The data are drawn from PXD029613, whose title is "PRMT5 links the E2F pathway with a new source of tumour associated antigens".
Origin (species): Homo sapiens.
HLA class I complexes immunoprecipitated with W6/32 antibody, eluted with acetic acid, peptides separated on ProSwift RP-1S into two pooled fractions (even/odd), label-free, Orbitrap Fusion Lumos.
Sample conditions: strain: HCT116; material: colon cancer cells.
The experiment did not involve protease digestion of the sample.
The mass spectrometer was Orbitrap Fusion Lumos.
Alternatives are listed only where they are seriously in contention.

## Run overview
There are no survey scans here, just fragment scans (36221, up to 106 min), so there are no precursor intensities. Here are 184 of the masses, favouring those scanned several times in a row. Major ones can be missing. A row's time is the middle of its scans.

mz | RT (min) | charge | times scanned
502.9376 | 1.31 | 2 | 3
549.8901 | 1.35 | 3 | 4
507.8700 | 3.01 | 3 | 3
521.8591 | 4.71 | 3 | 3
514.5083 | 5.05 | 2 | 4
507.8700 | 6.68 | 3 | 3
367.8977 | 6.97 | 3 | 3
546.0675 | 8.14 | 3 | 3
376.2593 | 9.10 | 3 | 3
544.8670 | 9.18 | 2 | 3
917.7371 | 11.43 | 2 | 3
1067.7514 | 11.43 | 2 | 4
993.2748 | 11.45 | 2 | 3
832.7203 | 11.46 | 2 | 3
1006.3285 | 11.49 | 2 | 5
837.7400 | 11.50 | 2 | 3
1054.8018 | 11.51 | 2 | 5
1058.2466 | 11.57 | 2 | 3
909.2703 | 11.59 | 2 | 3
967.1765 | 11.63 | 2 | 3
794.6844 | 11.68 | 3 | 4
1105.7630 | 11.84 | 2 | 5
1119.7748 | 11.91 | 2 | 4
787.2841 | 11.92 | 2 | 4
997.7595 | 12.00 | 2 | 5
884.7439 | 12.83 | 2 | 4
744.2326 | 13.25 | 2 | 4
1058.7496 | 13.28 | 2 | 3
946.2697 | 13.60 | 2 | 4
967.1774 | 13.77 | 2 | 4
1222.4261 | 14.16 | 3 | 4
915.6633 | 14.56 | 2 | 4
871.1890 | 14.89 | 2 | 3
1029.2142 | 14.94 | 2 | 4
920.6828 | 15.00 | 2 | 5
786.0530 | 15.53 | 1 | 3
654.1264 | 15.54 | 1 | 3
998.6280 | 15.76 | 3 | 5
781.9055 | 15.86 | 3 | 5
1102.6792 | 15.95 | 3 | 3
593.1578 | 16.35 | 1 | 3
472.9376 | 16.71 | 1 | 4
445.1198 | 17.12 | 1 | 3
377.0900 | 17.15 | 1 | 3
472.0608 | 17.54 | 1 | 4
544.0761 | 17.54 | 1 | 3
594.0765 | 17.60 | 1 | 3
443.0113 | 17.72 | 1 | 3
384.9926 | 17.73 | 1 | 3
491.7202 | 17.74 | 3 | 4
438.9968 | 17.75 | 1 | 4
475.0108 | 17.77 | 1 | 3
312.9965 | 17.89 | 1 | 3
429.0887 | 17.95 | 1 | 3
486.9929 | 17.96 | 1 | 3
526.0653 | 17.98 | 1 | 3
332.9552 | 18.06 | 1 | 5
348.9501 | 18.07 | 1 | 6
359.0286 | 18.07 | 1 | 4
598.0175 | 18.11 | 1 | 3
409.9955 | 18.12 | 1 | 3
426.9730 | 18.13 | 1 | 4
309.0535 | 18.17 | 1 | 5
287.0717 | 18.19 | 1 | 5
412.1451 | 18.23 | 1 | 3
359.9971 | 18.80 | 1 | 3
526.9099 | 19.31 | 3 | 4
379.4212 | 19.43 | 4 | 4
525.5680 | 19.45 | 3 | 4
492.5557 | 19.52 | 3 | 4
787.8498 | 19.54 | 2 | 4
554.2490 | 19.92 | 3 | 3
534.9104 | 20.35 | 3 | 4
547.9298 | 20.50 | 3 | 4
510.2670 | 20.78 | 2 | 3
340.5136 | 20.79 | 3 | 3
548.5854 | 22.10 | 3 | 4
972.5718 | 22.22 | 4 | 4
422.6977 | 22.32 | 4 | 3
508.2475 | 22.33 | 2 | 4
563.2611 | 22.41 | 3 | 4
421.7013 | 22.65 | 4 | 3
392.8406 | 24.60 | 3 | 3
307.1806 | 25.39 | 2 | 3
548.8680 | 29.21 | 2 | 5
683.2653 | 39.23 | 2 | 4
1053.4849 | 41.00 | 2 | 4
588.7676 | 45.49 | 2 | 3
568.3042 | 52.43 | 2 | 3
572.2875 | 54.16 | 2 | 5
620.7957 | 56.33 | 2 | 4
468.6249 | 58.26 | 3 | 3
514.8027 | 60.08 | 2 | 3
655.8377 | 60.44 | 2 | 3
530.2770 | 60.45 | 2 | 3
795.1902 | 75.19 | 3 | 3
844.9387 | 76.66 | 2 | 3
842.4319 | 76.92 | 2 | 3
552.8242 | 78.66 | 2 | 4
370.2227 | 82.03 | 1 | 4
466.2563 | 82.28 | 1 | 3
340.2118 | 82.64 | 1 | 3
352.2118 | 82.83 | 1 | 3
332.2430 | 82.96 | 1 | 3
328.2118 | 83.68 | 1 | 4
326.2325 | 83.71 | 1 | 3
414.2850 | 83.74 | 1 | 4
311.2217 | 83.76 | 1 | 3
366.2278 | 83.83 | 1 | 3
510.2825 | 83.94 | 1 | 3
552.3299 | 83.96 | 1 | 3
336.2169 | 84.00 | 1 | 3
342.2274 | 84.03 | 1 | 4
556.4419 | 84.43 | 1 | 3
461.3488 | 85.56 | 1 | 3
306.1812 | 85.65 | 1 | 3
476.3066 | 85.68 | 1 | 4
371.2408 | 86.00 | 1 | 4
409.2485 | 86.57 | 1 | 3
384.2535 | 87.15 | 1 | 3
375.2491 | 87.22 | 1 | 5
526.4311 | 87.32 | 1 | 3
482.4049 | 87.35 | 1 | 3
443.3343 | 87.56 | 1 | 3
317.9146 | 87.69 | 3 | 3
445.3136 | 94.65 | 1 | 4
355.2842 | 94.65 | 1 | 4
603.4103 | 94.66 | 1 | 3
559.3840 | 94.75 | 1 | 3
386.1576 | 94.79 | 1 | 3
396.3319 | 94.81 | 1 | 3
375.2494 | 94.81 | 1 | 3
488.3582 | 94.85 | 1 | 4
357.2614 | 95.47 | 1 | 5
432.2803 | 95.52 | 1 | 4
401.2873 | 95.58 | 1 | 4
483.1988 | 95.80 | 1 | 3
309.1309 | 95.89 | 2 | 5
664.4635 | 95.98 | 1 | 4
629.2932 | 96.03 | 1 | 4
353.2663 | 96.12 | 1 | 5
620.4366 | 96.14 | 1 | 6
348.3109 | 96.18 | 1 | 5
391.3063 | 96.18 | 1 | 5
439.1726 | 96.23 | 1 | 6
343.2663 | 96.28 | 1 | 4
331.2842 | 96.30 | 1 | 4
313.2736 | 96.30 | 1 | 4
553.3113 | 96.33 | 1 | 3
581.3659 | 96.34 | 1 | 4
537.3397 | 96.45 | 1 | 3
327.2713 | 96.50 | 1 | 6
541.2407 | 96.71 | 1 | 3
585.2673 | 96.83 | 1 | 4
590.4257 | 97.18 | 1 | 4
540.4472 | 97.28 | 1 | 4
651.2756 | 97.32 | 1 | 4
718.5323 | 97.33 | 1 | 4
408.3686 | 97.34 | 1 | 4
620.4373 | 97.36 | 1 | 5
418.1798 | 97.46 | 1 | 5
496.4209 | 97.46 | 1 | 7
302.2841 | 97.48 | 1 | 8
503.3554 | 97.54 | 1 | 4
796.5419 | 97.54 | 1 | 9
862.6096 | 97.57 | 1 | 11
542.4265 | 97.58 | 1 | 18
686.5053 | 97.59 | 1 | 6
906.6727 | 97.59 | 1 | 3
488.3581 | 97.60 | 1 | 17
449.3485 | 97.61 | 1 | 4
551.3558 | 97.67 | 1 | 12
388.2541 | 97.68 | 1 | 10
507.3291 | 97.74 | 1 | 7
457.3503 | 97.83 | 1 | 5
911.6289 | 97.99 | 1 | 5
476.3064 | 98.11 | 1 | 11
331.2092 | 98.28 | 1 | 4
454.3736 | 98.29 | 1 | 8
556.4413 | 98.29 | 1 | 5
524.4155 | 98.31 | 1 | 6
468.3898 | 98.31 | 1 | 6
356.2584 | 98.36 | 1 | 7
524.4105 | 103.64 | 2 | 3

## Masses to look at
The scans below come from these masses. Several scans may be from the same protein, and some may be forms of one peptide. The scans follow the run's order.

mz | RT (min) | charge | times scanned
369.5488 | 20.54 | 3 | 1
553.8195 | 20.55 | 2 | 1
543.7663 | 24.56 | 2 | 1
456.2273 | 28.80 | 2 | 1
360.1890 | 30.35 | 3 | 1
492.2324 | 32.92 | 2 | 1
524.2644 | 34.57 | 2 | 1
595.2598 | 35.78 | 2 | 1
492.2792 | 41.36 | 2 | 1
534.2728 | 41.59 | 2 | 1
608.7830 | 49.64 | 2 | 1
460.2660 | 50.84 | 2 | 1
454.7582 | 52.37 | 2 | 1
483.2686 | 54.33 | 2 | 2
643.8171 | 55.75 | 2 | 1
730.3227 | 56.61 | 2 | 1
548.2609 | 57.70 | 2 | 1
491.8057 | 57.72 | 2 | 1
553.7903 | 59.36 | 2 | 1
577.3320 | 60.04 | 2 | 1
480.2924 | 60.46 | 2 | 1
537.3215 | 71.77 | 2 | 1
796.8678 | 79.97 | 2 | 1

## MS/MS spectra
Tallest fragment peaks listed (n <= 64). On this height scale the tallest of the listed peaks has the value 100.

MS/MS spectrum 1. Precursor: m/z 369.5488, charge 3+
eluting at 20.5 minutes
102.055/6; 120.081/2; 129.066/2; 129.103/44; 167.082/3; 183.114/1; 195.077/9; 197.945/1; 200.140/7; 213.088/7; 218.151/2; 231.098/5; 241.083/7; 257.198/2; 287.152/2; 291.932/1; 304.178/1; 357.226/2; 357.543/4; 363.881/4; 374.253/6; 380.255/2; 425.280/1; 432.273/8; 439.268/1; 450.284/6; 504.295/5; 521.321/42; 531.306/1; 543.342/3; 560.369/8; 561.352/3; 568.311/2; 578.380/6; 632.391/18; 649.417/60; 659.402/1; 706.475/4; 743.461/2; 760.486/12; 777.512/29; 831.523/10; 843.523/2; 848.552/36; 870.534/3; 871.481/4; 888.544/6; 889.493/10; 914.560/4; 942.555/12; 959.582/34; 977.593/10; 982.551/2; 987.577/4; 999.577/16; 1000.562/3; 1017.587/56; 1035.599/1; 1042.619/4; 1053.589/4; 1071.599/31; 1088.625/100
Top candidate: EEAKKFRKA
Confidence: 0.99
Source protein: Actin nucleation-promoting factor WASL (WASL, O00401)
Marked peaks:
* 218.151 = y2
* 374.253 = y3
* 521.321 = y4
* 649.417 = y5
* 777.512 = y6
* 848.552 = y7
* 977.593 = y8
* 889.493 = b7
* 1017.587 = b8
* 200.140 = y2-H2O
* 357.226 = y3-NH3
* 504.295 = y4-NH3
* 632.391 = y5-NH3
* 760.486 = y6-NH3
* 831.523 = y7-NH3
* 959.582 = y8-H2O
* 241.083 = b2-H2O
* 568.311 = b5-H2O
* 871.481 = b7-H2O
* 999.577 = b8-H2O
* 1000.562 = b8-NH3
* 102.055 = a1
* 231.098 = a2
* 257.198 = internal KK
* 304.178 = internal FR
* 432.273 = internal KFR
* 560.369 = internal KKFR
* 120.081 = immonium F

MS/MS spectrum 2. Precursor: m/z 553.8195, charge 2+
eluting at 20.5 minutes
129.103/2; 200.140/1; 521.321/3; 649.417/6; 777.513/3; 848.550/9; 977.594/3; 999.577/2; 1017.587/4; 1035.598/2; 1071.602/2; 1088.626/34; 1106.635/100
The same neutral mass as scan 1, at another charge and at about the same time. Shared peaks include scan 1's b8, y4, y5, y6, y7 and y8.
Top candidate: EEAKKFRKA
Confidence: 0.99
Source protein: Actin nucleation-promoting factor WASL (WASL, O00401)
Marked peaks:
* 521.321 = y4
* 649.417 = y5
* 777.513 = y6
* 848.550 = y7
* 977.594 = y8
* 1017.587 = b8
* 200.140 = y2-H2O
* 999.577 = b8-H2O
* 1106.635 = prec

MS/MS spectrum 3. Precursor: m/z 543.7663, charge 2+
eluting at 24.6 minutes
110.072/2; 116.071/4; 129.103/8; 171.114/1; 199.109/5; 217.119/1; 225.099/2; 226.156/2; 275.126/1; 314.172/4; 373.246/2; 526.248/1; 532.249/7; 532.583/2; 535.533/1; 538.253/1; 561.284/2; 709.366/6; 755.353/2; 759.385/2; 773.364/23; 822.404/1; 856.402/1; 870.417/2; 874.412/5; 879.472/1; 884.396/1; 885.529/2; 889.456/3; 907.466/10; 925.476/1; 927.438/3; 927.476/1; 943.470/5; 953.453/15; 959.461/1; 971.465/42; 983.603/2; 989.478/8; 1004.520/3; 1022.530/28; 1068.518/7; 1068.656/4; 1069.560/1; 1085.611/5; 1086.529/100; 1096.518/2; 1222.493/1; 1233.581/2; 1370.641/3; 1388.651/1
Top candidate: REM[Oxidation]KPDPTP
Confidence: 0.99
Source protein: Activating signal cointegrator 1 complex subunit 2 (ASCC2, Q9H1I8)
Marked peaks:
* 116.071 = y1
* 217.119 = y2
* 314.172 = y3
* 526.248 = y5
* 561.284 = b4
* 773.364 = b6
* 870.417 = b7
* 971.465 = b8
* 199.109 = y2-H2O
* 709.366 = b6-CH4SO
* 755.353 = b6-H2O
* 907.466 = b8-CH4SO
* 953.453 = b8-H2O
* 943.470 = a8
* 1086.529 = prec

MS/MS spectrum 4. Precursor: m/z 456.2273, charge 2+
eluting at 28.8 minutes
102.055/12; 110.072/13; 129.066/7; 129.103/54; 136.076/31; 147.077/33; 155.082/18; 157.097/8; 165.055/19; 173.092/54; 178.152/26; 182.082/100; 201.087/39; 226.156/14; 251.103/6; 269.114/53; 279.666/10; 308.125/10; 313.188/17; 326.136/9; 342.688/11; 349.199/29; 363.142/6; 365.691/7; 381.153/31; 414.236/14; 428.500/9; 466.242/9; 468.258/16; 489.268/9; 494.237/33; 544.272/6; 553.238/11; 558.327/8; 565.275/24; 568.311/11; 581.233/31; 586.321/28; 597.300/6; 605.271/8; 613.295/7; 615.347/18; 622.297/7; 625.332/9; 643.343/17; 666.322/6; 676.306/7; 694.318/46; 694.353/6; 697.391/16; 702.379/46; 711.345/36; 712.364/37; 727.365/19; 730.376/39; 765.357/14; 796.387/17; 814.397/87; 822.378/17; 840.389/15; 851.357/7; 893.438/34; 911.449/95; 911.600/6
Top candidate: PSKSSVGSY
Confidence: 0.99
Source protein: Lysosomal phospholipase A and acyltransferase (PLA2G15, Q8NCC3)
Marked peaks:
* 182.082 = y1
* 269.114 = y2
* 326.136 = y3
* 727.365 = y7
* 814.397 = y8
* 313.188 = b3
* 586.321 = b6
* 643.343 = b7
* 730.376 = b8
* 365.691 = b8++
* 251.103 = y2-H2O
* 308.125 = y3-H2O
* 796.387 = y8-H2O
* 568.311 = b6-H2O
* 625.332 = b7-H2O
* 712.364 = b8-H2O
* 157.097 = a2
* 558.327 = a6
* 615.347 = a7
* 702.379 = a8
* 911.449 = prec
* 136.076 = immonium Y

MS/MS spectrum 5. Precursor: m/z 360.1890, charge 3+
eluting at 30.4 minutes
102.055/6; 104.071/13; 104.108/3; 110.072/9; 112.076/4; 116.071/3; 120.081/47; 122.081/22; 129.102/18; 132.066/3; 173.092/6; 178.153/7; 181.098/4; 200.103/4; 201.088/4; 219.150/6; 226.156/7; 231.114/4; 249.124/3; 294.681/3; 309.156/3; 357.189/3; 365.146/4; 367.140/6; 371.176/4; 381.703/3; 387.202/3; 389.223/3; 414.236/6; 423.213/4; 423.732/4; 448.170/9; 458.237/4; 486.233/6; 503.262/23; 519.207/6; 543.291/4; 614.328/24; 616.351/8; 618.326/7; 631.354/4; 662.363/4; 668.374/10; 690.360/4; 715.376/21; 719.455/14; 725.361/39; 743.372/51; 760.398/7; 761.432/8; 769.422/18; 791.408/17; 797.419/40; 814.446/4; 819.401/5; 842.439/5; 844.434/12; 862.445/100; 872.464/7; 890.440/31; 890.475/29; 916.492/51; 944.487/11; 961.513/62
Top candidate: AEREKEFVA
Confidence: 0.99
Source protein: Syntaxin-7 (STX7, O15400)
Marked peaks:
* 201.088 = b2
* 357.189 = b3
* 486.233 = b4
* 614.328 = b5
* 743.372 = b6
* 890.440 = b7
* 725.361 = b6-H2O
* 173.092 = a2
* 458.237 = a4
* 715.376 = a6
* 862.445 = a7
* 543.291 = internal EREK
* 102.055 = immonium E
* 120.081 = immonium F

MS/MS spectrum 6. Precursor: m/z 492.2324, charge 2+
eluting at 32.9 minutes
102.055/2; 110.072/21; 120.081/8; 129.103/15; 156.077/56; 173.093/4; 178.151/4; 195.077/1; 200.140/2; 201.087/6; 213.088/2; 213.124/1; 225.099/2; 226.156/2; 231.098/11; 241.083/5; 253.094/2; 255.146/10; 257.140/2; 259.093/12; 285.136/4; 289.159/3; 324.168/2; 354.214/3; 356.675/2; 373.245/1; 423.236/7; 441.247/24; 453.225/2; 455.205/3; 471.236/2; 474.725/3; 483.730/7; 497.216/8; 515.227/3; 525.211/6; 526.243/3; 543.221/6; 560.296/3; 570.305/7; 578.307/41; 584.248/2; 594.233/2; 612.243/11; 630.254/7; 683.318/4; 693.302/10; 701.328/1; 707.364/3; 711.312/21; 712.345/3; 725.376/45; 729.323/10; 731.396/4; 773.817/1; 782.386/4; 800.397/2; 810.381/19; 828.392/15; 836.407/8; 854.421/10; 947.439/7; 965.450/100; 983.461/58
Top candidate: EEFHSVVH
Confidence: 0.99
Source protein: Dystonin (DST, Q03001)
Marked peaks:
* 156.077 = y1
* 255.146 = y2
* 354.214 = y3
* 441.247 = y4
* 578.307 = y5
* 725.376 = y6
* 854.421 = y7
* 259.093 = b2
* 543.221 = b4
* 630.254 = b5
* 729.323 = b6
* 828.392 = b7
* 423.236 = y4-H2O
* 560.296 = y5-H2O
* 707.364 = y6-H2O
* 836.407 = y7-H2O
* 241.083 = b2-H2O
* 525.211 = b4-H2O
* 612.243 = b5-H2O
* 711.312 = b6-H2O
* 810.381 = b7-H2O
* 102.055 = a1
* 231.098 = a2
* 515.227 = a4
* 701.328 = a6
* 800.397 = a7
* 983.461 = prec
* 225.099 = internal HS
* 257.140 = internal FH-CO
* 285.136 = internal FH
* 324.168 = internal HSV
* 471.236 = internal FHSV
* 110.072 = immonium H
* 120.081 = immonium F

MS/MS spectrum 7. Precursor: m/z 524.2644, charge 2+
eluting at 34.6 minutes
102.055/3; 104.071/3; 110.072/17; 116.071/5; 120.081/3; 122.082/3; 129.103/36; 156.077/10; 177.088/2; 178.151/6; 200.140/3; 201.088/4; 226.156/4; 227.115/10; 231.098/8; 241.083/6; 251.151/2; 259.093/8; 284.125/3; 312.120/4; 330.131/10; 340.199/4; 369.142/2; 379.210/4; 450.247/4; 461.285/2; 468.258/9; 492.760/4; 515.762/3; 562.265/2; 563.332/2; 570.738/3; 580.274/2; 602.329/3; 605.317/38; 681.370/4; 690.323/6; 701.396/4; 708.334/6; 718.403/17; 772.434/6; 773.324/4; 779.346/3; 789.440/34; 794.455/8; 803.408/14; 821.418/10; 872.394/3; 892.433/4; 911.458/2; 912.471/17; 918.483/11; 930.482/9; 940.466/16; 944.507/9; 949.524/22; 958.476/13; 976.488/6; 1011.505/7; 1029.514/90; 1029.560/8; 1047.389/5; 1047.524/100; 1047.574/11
Top candidate: EEALHQLHA
Confidence: 0.99
Source protein: 26S proteasome non-ATPase regulatory subunit 9 (PSMD9, O00233)
Marked peaks:
* 227.115 = y2
* 340.199 = y3
* 468.258 = y4
* 605.317 = y5
* 718.403 = y6
* 789.440 = y7
* 918.483 = y8
* 259.093 = b2
* 330.131 = b3
* 580.274 = b5
* 708.334 = b6
* 821.418 = b7
* 958.476 = b8
* 450.247 = y4-H2O
* 241.083 = b2-H2O
* 312.120 = b3-H2O
* 562.265 = b5-H2O
* 690.323 = b6-H2O
* 803.408 = b7-H2O
* 940.466 = b8-H2O
* 102.055 = a1
* 231.098 = a2
* 930.482 = a8
* 1047.524 = prec
* 379.210 = internal LHQ
* 110.072 = immonium H

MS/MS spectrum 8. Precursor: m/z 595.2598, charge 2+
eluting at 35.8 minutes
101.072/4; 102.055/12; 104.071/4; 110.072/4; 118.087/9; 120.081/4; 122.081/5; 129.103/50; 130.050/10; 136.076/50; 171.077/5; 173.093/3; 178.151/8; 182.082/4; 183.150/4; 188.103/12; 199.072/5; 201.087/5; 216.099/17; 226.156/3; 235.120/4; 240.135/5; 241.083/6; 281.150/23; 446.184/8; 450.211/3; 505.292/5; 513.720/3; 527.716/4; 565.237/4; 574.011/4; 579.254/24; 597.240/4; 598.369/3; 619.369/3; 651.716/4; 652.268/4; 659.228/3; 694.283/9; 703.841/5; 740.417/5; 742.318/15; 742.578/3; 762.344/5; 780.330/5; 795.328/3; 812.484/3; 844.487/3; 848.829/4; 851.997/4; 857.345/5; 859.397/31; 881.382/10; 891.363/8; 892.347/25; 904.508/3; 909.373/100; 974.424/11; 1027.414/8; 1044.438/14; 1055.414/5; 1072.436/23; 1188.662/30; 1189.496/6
Top candidate: NTDPHSQEYV
Confidence: 0.99
Source protein: Eukaryotic translation initiation factor 3 subunit C-like protein (EIF3CL, B5ME19) (or a close relative)
Marked peaks:
* 118.087 = y1
* 281.150 = y2
* 762.344 = y6
* 859.397 = y7
* 974.424 = y8
* 216.099 = b2
* 565.237 = b5
* 652.268 = b6
* 780.330 = b7
* 909.373 = b8
* 1072.436 = b9
* 199.072 = b2-NH3
* 891.363 = b8-H2O
* 892.347 = b8-NH3
* 446.184 = b8-H2O++
* 1055.414 = b9-NH3
* 527.716 = b9-H2O++
* 188.103 = a2
* 881.382 = a8
* 1044.438 = a9
* 235.120 = internal PH
* 450.211 = internal PHSQ
* 579.254 = internal PHSQE
* 742.318 = internal PHSQEY
* 101.072 = immonium Q
* 102.055 = immonium E
* 110.072 = immonium H
* 136.076 = immonium Y

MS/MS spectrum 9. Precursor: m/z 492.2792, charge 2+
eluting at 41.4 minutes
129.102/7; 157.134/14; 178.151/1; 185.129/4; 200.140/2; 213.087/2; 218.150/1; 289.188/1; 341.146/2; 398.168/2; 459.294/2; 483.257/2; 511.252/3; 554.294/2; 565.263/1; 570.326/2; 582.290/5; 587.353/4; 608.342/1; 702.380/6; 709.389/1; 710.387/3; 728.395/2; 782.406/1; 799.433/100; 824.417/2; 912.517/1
Top candidate: ALPDQGIAKA
Confidence: 0.99
Source protein: Immunoglobulin-binding protein 1 (IGBP1, P78318)
Marked peaks:
* 218.150 = y2
* 289.188 = y3
* 459.294 = y5
* 587.353 = y6
* 702.380 = y7
* 799.433 = y8
* 912.517 = y9
* 185.129 = b2
* 582.290 = b6
* 200.140 = y2-H2O
* 570.326 = y6-NH3
* 782.406 = y8-NH3
* 565.263 = b6-NH3
* 157.134 = a2
* 554.294 = a6
* 213.087 = internal PD
* 341.146 = internal PDQ
* 398.168 = internal PDQG
* 511.252 = internal PDQGI

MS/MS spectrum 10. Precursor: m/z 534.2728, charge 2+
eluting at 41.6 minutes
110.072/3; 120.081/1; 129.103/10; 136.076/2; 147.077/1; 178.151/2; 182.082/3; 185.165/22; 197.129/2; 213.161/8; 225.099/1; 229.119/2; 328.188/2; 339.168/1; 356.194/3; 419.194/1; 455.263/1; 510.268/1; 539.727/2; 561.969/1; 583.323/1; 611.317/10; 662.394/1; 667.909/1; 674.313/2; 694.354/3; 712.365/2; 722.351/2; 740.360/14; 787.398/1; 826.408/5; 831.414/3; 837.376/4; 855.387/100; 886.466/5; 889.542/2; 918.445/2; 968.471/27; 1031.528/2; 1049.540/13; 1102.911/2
Top candidate: VLDETRTAY
Confidence: 0.99
Source protein: Activating signal cointegrator 1 complex subunit 2 (ASCC2, Q9H1I8)
Marked peaks:
* 182.082 = y1
* 510.268 = y4
* 611.317 = y5
* 740.360 = y6
* 855.387 = y7
* 968.471 = y8
* 213.161 = b2
* 328.188 = b3
* 886.466 = b8
* 722.351 = y6-H2O
* 837.376 = y7-H2O
* 419.194 = y7-H2O++
* 185.165 = a2
* 229.119 = internal LD
* 136.076 = immonium Y

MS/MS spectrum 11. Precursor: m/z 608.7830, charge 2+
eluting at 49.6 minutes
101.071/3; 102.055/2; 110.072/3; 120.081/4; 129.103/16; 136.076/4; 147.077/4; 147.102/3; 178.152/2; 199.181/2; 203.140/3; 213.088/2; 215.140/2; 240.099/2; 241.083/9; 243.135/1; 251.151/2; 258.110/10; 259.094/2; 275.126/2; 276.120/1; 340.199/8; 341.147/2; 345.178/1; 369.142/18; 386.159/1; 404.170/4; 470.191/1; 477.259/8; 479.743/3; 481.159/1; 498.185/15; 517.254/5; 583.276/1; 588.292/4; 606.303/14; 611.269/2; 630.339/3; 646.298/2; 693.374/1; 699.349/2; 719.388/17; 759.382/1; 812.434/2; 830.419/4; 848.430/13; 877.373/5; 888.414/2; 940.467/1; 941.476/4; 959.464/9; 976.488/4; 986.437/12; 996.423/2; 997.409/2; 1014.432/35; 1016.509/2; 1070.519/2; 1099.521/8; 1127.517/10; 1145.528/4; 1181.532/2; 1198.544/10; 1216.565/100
Top candidate: [Gln->pyro-Glu]-QEQEIEHHLA
Confidence: 0.99
Source protein: Coiled-coil domain-containing protein 50 (CCDC50, Q8IVM0)
Marked peaks:
* 203.140 = y2
* 340.199 = y3
* 477.259 = y4
* 606.303 = y5
* 719.388 = y6
* 848.430 = y7
* 976.488 = y8
* 241.083 = b2
* 369.142 = b3
* 498.185 = b4
* 611.269 = b5
* 877.373 = b7
* 1014.432 = b8
* 1127.517 = b9
* 588.292 = y5-H2O
* 830.419 = y7-H2O
* 959.464 = y8-NH3
* 479.743 = y8-H2O++
* 481.159 = b4-NH3
* 996.423 = b8-H2O
* 997.409 = b8-NH3
* 213.088 = a2
* 341.147 = a3
* 470.191 = a4
* 583.276 = a5
* 986.437 = a8
* 1099.521 = a9
* 1216.565 = prec
* 215.140 = internal EI-CO
* 240.099 = internal EQ-H2O
* 243.135 = internal EI
* 251.151 = internal HL
* 258.110 = internal EQ
* 275.126 = internal HH
* 386.159 = internal EHH-H2O
* 404.170 = internal EHH
* 517.254 = internal IEHH
* 101.071 = immonium Q
* 102.055 = immonium E
* 110.072 = immonium H

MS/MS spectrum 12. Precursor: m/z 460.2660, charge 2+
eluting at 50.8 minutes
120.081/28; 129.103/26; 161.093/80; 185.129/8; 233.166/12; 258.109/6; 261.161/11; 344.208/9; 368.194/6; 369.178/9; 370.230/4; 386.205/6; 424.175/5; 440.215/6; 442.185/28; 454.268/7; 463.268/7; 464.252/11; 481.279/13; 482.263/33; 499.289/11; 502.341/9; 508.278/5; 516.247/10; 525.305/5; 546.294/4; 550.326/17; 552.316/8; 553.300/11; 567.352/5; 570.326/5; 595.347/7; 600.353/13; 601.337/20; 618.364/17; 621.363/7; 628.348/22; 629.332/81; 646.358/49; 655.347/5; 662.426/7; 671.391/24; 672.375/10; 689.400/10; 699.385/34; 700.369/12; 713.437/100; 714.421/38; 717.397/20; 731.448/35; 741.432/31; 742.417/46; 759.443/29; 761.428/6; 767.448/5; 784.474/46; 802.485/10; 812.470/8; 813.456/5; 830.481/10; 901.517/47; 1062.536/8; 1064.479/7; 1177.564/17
Top candidate: QEKIFIAA
Confidence: 0.99
Source protein: BBSome complex member BBS7 (BBS7, Q8IWZ6)
Marked peaks:
* 161.093 = y2
* 662.426 = y6
* 258.109 = b2
* 386.205 = b3
* 499.289 = b4
* 646.358 = b5
* 759.443 = b6
* 830.481 = b7
* 368.194 = b3-H2O
* 369.178 = b3-NH3
* 481.279 = b4-H2O
* 482.263 = b4-NH3
* 628.348 = b5-H2O
* 629.332 = b5-NH3
* 741.432 = b6-H2O
* 742.417 = b6-NH3
* 812.470 = b7-H2O
* 813.456 = b7-NH3
* 618.364 = a5
* 731.448 = a6
* 802.485 = a7
* 185.129 = internal IA
* 233.166 = internal IF-CO
* 261.161 = internal IF
* 502.341 = internal KIFI
* 120.081 = immonium F

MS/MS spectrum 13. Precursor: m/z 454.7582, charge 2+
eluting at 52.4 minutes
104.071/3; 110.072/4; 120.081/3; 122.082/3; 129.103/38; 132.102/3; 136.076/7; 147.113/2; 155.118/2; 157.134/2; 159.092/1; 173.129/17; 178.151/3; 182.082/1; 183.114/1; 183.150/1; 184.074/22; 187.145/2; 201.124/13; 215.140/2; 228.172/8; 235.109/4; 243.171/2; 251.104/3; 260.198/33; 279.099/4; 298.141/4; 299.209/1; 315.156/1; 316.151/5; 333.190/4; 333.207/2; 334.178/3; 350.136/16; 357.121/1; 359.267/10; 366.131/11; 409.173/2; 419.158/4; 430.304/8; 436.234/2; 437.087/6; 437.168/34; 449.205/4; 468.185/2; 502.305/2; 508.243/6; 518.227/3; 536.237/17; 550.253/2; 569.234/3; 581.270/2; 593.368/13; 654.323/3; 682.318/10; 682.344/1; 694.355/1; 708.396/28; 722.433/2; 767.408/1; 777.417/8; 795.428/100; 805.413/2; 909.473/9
Top candidate: ISDYAVKI
Confidence: 0.99
Source protein: Protein arginine N-methyltransferase 1 (PRMT1, Q99873)
Marked peaks:
* 132.102 = y1
* 260.198 = y2
* 359.267 = y3
* 430.304 = y4
* 593.368 = y5
* 708.396 = y6
* 795.428 = y7
* 201.124 = b2
* 316.151 = b3
* 550.253 = b5
* 777.417 = b7
* 243.171 = y2-NH3
* 183.114 = b2-H2O
* 298.141 = b3-H2O
* 173.129 = a2
* 228.172 = internal VK
* 235.109 = internal YA
* 251.104 = internal DY-CO
* 279.099 = internal DY
* 299.209 = internal AVK
* 334.178 = internal YAV
* 350.136 = internal DYA
* 366.131 = internal SDY
* 437.168 = internal SDYA
* 449.205 = internal DYAV
* 136.076 = immonium Y

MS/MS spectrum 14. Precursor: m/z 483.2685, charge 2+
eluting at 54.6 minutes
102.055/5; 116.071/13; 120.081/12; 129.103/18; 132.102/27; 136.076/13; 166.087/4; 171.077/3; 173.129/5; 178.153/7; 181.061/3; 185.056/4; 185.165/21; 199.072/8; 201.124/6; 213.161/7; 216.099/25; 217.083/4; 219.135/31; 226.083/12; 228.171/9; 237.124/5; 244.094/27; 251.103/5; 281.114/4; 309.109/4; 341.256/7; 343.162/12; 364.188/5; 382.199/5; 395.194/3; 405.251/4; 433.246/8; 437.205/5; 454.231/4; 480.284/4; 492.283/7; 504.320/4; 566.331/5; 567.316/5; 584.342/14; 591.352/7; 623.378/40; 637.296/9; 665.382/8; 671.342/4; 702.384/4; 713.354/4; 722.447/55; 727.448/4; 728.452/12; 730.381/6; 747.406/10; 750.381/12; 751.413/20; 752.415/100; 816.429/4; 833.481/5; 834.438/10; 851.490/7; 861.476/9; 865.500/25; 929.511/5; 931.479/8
Top candidate: NEVKIYSL
Confidence: 0.99
Source protein: Nucleolar protein 10 (NOL10, Q9BSC4)
Marked peaks:
* 132.102 = y1
* 219.135 = y2
* 382.199 = y3
* 623.378 = y5
* 722.447 = y6
* 851.490 = y7
* 244.094 = b2
* 343.162 = b3
* 584.342 = b5
* 747.406 = b6
* 834.438 = b7
* 201.124 = y2-H2O
* 364.188 = y3-H2O
* 833.481 = y7-H2O
* 226.083 = b2-H2O
* 454.231 = b4-NH3
* 566.331 = b5-H2O
* 567.316 = b5-NH3
* 730.381 = b6-NH3
* 816.429 = b7-H2O
* 216.099 = a2
* 228.171 = internal VK
* 251.103 = internal YS
* 341.256 = internal VKI
* 405.251 = internal KIY
* 492.283 = internal KIYS
* 504.320 = internal VKIY
* 102.055 = immonium E
* 136.076 = immonium Y

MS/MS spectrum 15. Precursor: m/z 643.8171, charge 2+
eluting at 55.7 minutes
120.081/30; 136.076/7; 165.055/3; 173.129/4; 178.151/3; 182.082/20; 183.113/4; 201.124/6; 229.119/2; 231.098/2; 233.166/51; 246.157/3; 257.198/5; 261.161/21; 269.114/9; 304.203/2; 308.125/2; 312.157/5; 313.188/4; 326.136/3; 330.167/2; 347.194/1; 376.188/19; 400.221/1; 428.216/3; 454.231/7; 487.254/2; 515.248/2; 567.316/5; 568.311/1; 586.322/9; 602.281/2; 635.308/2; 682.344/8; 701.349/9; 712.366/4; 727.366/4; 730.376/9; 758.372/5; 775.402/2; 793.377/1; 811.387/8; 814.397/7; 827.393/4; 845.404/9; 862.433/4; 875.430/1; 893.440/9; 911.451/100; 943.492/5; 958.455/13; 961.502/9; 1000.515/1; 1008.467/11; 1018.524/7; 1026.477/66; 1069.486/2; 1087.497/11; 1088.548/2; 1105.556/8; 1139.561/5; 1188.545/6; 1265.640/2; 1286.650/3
Against scan 4, the neutral mass is about 375.18 Da heavier. The peaks in common include that scan's y1, y2, y3, y7 and y8. Moved by the same mass: scan 4's b6 to 961.502 (b9 here), b7 to 1018.524 (b10 here), b8 to 1105.556 (b11 here).
Top candidate: FLDPSKSSVGSY
Confidence: 0.99
Source protein: Lysosomal phospholipase A and acyltransferase (PLA2G15, Q8NCC3)
Marked peaks:
* 182.082 = y1
* 269.114 = y2
* 326.136 = y3
* 727.366 = y7
* 814.397 = y8
* 911.451 = y9
* 1026.477 = y10
* 1139.561 = y11
* 261.161 = b2
* 376.188 = b3
* 775.402 = b7
* 862.433 = b8
* 961.502 = b9
* 1018.524 = b10
* 1105.556 = b11
* 308.125 = y3-H2O
* 893.440 = y9-H2O
* 1008.467 = y10-H2O
* 758.372 = b7-NH3
* 845.404 = b8-NH3
* 943.492 = b9-H2O
* 1000.515 = b10-H2O
* 233.166 = a2
* 635.308 = prec-NH3++
* 229.119 = internal LD
* 313.188 = internal PSK
* 400.221 = internal PSKS
* 428.216 = internal DPSK
* 487.254 = internal PSKSS
* 586.322 = internal PSKSSV
* 120.081 = immonium F
* 136.076 = immonium Y
Probable second peptide in the scan: VTEFEDIKSGY, 2+, precursor 644.31. Ions: b2 201.124, b3 330.167, y4 454.231, y5 567.316, y6 682.344, y7 811.387, y8 958.455, y9 1087.497, y10 1188.545

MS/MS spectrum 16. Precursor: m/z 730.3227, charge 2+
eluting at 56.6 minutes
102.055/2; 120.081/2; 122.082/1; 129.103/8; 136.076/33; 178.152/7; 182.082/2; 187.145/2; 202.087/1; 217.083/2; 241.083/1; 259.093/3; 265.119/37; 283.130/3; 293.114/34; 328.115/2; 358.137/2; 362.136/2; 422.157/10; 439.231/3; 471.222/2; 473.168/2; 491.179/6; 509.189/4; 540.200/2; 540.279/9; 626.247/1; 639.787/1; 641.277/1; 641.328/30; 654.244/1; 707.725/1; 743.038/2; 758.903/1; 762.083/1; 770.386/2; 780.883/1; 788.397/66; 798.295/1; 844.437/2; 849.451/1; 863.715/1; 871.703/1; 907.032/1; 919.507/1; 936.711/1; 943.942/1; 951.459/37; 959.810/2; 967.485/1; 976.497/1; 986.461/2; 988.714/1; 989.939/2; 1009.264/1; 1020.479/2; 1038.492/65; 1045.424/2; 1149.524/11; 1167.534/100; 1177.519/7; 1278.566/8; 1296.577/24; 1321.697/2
Top candidate: YEESYFTTRTY
Confidence: 0.99
Source protein: Emerin (EMD, P50402)
Marked peaks:
* 182.082 = y1
* 283.130 = y2
* 439.231 = y3
* 540.279 = y4
* 641.328 = y5
* 788.397 = y6
* 951.459 = y7
* 1038.492 = y8
* 1167.534 = y9
* 1296.577 = y10
* 293.114 = b2
* 422.157 = b3
* 509.189 = b4
* 1177.519 = b9
* 1278.566 = b10
* 639.787 = b10++
* 770.386 = y6-H2O
* 1020.479 = y8-H2O
* 1149.524 = y9-H2O
* 491.179 = b4-H2O
* 654.244 = b5-H2O
* 265.119 = a2
* 217.083 = internal ES
* 241.083 = internal EE-H2O
* 259.093 = internal EE
* 102.055 = immonium E
* 120.081 = immonium F
* 136.076 = immonium Y

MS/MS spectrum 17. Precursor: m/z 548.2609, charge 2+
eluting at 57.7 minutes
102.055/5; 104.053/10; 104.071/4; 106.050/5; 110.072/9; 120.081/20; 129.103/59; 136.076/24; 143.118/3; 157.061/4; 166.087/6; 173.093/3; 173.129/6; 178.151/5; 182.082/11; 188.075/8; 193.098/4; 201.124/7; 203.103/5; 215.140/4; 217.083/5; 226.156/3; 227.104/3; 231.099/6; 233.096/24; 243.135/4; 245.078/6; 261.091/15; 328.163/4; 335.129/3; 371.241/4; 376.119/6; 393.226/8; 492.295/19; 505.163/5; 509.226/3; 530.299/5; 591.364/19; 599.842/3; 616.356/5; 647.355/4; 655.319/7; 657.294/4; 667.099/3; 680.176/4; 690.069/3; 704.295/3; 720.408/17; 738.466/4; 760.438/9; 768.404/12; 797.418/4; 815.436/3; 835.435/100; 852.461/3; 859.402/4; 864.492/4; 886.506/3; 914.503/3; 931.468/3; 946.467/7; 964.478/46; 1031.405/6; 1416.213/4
Top candidate: MEDEVVRFA
Confidence: 0.99
Source protein: Transcription elongation factor A protein 1 (TCEA1, P23193)
Marked peaks:
* 393.226 = y3
* 492.295 = y4
* 591.364 = y5
* 720.408 = y6
* 835.435 = y7
* 964.478 = y8
* 261.091 = b2
* 376.119 = b3
* 505.163 = b4
* 859.402 = b7
* 946.467 = y8-H2O
* 233.096 = a2
* 217.083 = internal ED-CO
* 245.078 = internal ED
* 102.055 = immonium E
* 104.053 = immonium M
* 120.081 = immonium F

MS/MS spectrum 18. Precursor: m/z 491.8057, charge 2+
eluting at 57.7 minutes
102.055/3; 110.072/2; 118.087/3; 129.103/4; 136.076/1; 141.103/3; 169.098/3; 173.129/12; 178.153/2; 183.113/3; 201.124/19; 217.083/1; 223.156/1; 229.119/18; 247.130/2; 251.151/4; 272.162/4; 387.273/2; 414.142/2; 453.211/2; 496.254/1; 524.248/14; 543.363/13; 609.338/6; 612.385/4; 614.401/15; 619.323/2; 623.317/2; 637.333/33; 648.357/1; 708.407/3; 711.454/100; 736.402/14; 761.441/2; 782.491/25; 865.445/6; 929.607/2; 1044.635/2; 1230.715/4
Top candidate: SLAPAGVIRV
Confidence: 0.99
Source protein: T-cell leukemia homeobox protein 3 (TLX3, O43711)
Marked peaks:
* 118.087 = y1
* 387.273 = y3
* 543.363 = y5
* 614.401 = y6
* 711.454 = y7
* 782.491 = y8
* 201.124 = b2
* 272.162 = b3
* 183.113 = b2-H2O
* 173.129 = a2
* 141.103 = internal AP-CO
* 169.098 = internal AP

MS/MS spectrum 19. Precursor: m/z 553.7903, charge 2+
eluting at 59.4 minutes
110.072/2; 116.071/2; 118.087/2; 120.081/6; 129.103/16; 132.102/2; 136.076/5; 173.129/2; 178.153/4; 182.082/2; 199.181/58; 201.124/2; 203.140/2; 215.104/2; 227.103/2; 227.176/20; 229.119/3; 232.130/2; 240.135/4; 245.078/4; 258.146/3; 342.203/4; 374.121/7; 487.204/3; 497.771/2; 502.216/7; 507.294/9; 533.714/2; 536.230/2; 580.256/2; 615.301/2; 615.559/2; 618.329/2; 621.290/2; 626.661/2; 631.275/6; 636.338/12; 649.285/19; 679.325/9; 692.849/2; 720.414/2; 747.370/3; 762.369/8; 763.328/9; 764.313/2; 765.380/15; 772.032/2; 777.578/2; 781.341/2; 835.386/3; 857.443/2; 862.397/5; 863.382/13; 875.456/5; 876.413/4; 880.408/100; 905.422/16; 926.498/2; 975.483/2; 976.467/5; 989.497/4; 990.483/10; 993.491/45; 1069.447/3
Top candidate: ILDEEKFNV
Confidence: 0.99
Source protein: HEAT repeat-containing protein 1 (HEATR1, Q9H583)
Marked peaks:
* 118.087 = y1
* 232.130 = y2
* 507.294 = y4
* 636.338 = y5
* 765.380 = y6
* 880.408 = y7
* 993.491 = y8
* 227.176 = b2
* 342.203 = b3
* 875.456 = b7
* 989.497 = b8
* 215.104 = y2-NH3
* 618.329 = y5-H2O
* 747.370 = y6-H2O
* 862.397 = y7-H2O
* 863.382 = y7-NH3
* 975.483 = y8-H2O
* 976.467 = y8-NH3
* 857.443 = b7-H2O
* 199.181 = a2
* 201.124 = internal LD-CO
* 229.119 = internal LD
* 240.135 = internal EK-H2O
* 245.078 = internal DE
* 258.146 = internal EK
* 374.121 = internal DEE
* 487.204 = internal LDEE
* 502.216 = internal DEEK
* 120.081 = immonium F

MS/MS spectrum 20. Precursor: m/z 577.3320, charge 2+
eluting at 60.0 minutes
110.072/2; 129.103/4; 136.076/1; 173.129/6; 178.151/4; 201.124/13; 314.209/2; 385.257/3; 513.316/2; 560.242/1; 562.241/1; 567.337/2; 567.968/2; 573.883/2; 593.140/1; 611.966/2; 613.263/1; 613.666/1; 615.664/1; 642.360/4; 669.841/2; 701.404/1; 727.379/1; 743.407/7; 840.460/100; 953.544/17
Top candidate: SLLPTEQPRL
Confidence: 0.98
Source protein: Adrenocortical dysplasia protein homolog (ACD, Q96AP0)
Marked peaks:
* 385.257 = y3
* 513.316 = y4
* 642.360 = y5
* 743.407 = y6
* 840.460 = y7
* 953.544 = y8
* 201.124 = b2
* 314.209 = b3
* 173.129 = a2

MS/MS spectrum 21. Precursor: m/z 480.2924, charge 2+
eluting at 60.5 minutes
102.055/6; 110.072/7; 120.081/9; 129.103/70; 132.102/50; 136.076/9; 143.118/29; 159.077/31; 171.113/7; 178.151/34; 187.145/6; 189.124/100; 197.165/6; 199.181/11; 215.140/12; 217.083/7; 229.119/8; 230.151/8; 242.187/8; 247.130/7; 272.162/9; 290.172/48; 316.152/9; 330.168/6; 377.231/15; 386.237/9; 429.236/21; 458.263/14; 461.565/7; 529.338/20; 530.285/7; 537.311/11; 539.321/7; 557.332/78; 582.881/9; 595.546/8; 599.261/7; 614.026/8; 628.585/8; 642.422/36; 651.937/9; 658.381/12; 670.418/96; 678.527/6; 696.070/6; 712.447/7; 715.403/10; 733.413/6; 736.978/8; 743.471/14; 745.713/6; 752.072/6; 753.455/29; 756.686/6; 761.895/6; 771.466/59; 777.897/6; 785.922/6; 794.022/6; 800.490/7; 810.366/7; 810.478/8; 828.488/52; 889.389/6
Top candidate: KLESVITAV
Confidence: 0.90
Source protein: HEAT repeat-containing protein 1 (HEATR1, Q9H583)
Marked peaks:
* 189.124 = y2
* 290.172 = y3
* 242.187 = b2
* 458.263 = b4
* 557.332 = b5
* 670.418 = b6
* 771.466 = b7
* 386.237 = b7++
* 171.113 = y2-H2O
* 272.162 = y3-H2O
* 539.321 = b5-H2O
* 753.455 = b7-H2O
* 377.231 = b7-H2O++
* 529.338 = a5
* 642.422 = a6
* 743.471 = a7
* 187.145 = internal IT-CO
* 215.140 = internal IT
* 217.083 = internal ES
* 316.152 = internal ESV
* 330.168 = internal LES
* 429.236 = internal LESV
* 102.055 = immonium E

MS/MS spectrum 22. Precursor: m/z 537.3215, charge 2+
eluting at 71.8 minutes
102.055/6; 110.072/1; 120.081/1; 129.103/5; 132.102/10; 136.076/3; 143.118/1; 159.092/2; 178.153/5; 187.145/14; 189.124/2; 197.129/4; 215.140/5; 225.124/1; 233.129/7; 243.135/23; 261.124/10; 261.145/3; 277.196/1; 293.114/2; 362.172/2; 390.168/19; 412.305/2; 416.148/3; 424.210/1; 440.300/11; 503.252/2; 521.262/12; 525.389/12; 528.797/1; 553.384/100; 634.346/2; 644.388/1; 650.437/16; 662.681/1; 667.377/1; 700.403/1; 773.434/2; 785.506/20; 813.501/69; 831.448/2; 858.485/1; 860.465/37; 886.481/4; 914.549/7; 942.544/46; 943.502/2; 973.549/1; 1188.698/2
Top candidate: RLAVLPYEL
Confidence: 0.99
Source protein: RNA-binding protein NOB1 (NOB1, Q9ULX3)
Marked peaks:
* 132.102 = y1
* 261.145 = y2
* 424.210 = y3
* 521.262 = y4
* 634.346 = y5
* 440.300 = b4
* 553.384 = b5
* 277.196 = b5++
* 650.437 = b6
* 813.501 = b7
* 942.544 = b8
* 243.135 = y2-H2O
* 503.252 = y4-H2O
* 412.305 = a4
* 525.389 = a5
* 785.506 = a7
* 914.549 = a8
* 233.129 = internal PY-CO
* 261.124 = internal PY
* 293.114 = internal YE
* 390.168 = internal PYE
* 102.055 = immonium E
* 136.076 = immonium Y
Probable second peptide in the scan: TLSERLWGL, 2+, precursor 537.80. Ions: y2 189.124, b2 215.140, y5 644.388, b6 700.403, y6 773.434, y7 860.465, b7 886.481, b8 943.502, y8 973.549

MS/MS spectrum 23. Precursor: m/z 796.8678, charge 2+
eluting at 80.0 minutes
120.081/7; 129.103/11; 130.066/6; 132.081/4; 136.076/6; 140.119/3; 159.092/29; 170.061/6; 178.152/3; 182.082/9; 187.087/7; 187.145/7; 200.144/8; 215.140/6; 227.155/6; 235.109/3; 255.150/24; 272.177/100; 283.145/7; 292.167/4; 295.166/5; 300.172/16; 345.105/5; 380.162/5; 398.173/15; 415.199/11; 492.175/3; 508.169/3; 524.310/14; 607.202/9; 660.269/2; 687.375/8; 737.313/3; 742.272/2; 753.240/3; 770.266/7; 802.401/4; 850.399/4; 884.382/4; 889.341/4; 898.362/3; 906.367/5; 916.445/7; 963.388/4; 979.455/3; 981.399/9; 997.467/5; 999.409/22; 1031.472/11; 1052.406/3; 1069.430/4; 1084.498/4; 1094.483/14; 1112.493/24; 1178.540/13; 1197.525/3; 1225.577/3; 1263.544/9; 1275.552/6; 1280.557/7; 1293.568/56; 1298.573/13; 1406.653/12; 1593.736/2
Top candidate: WIDFDNDYKTLY
Confidence: 0.99
Source protein: Isoleucine--tRNA ligase, cytoplasmic (IARS1, P41252)
Marked peaks:
* 182.082 = y1
* 295.166 = y2
* 524.310 = y4
* 687.375 = y5
* 802.401 = y6
* 916.445 = y7
* 1031.472 = y8
* 1178.540 = y9
* 1293.568 = y10
* 1406.653 = y11
* 300.172 = b2
* 415.199 = b3
* 906.367 = b7
* 1069.430 = b8
* 1197.525 = b9
* 1298.573 = b10
* 1275.552 = y10-H2O
* 889.341 = b7-NH3
* 1052.406 = b8-NH3
* 1280.557 = b10-H2O
* 272.177 = a2
* 187.145 = internal TL-CO
* 215.140 = internal TL
* 292.167 = internal YK
* 345.105 = internal DND
* 492.175 = internal DFDN
* 508.169 = internal DNDY
* 120.081 = immonium F
* 136.076 = immonium Y
* 159.092 = immonium W

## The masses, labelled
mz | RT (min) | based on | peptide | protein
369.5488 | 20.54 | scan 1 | EEAKKFRKA | WASL
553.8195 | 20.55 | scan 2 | EEAKKFRKA | WASL
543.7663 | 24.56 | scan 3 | REM[Oxidation]KPDPTP | ASCC2
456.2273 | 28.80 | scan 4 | PSKSSVGSY | PLA2G15
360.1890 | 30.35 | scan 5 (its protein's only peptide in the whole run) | AEREKEFVA | STX7 (rests on one peptide)
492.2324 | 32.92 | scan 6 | EEFHSVVH | DST
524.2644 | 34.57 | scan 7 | EEALHQLHA | PSMD9
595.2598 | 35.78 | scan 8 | NTDPHSQEYV | EIF3CL (or a close relative)
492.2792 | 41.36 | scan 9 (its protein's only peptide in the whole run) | ALPDQGIAKA | IGBP1 (rests on one peptide)
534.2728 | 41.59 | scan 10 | VLDETRTAY | ASCC2
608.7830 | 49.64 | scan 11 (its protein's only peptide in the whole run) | [Gln->pyro-Glu]-QEQEIEHHLA | CCDC50 (rests on one peptide)
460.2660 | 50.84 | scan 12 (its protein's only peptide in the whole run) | QEKIFIAA | BBS7 (rests on one peptide)
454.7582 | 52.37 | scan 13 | ISDYAVKI | PRMT1
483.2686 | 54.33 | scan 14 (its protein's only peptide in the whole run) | NEVKIYSL | NOL10 (rests on one peptide)
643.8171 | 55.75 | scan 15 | FLDPSKSSVGSY | PLA2G15
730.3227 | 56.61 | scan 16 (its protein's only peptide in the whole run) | YEESYFTTRTY | EMD (rests on one peptide)
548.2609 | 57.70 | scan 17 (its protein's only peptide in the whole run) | MEDEVVRFA | TCEA1 (rests on one peptide)
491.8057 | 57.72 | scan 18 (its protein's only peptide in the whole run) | SLAPAGVIRV | TLX3 (rests on one peptide)
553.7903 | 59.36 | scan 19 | ILDEEKFNV | HEATR1
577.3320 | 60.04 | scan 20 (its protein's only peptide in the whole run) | SLLPTEQPRL | ACD (rests on one peptide)
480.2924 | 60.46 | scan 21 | KLESVITAV | HEATR1
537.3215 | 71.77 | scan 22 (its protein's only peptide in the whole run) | RLAVLPYEL | NOB1 (rests on one peptide)
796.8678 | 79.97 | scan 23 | WIDFDNDYKTLY | IARS1

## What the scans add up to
- Scans 3 and 10: 2 peptides of Activating signal cointegrator 1 complex subunit 2 (ASCC2, Q9H1I8). These scans cover residues 386-394 and 523-531 of its 757 residues.
- Scans 4 and 15: 2 peptides of Lysosomal phospholipase A and acyltransferase (PLA2G15, Q8NCC3). These scans cover residues 126-137 of its 412 residues.
- Scans 19 and 21: 2 peptides of HEAT repeat-containing protein 1 (HEATR1, Q9H583). These scans cover residues 739-747 and 1277-1285 of its 2144 residues.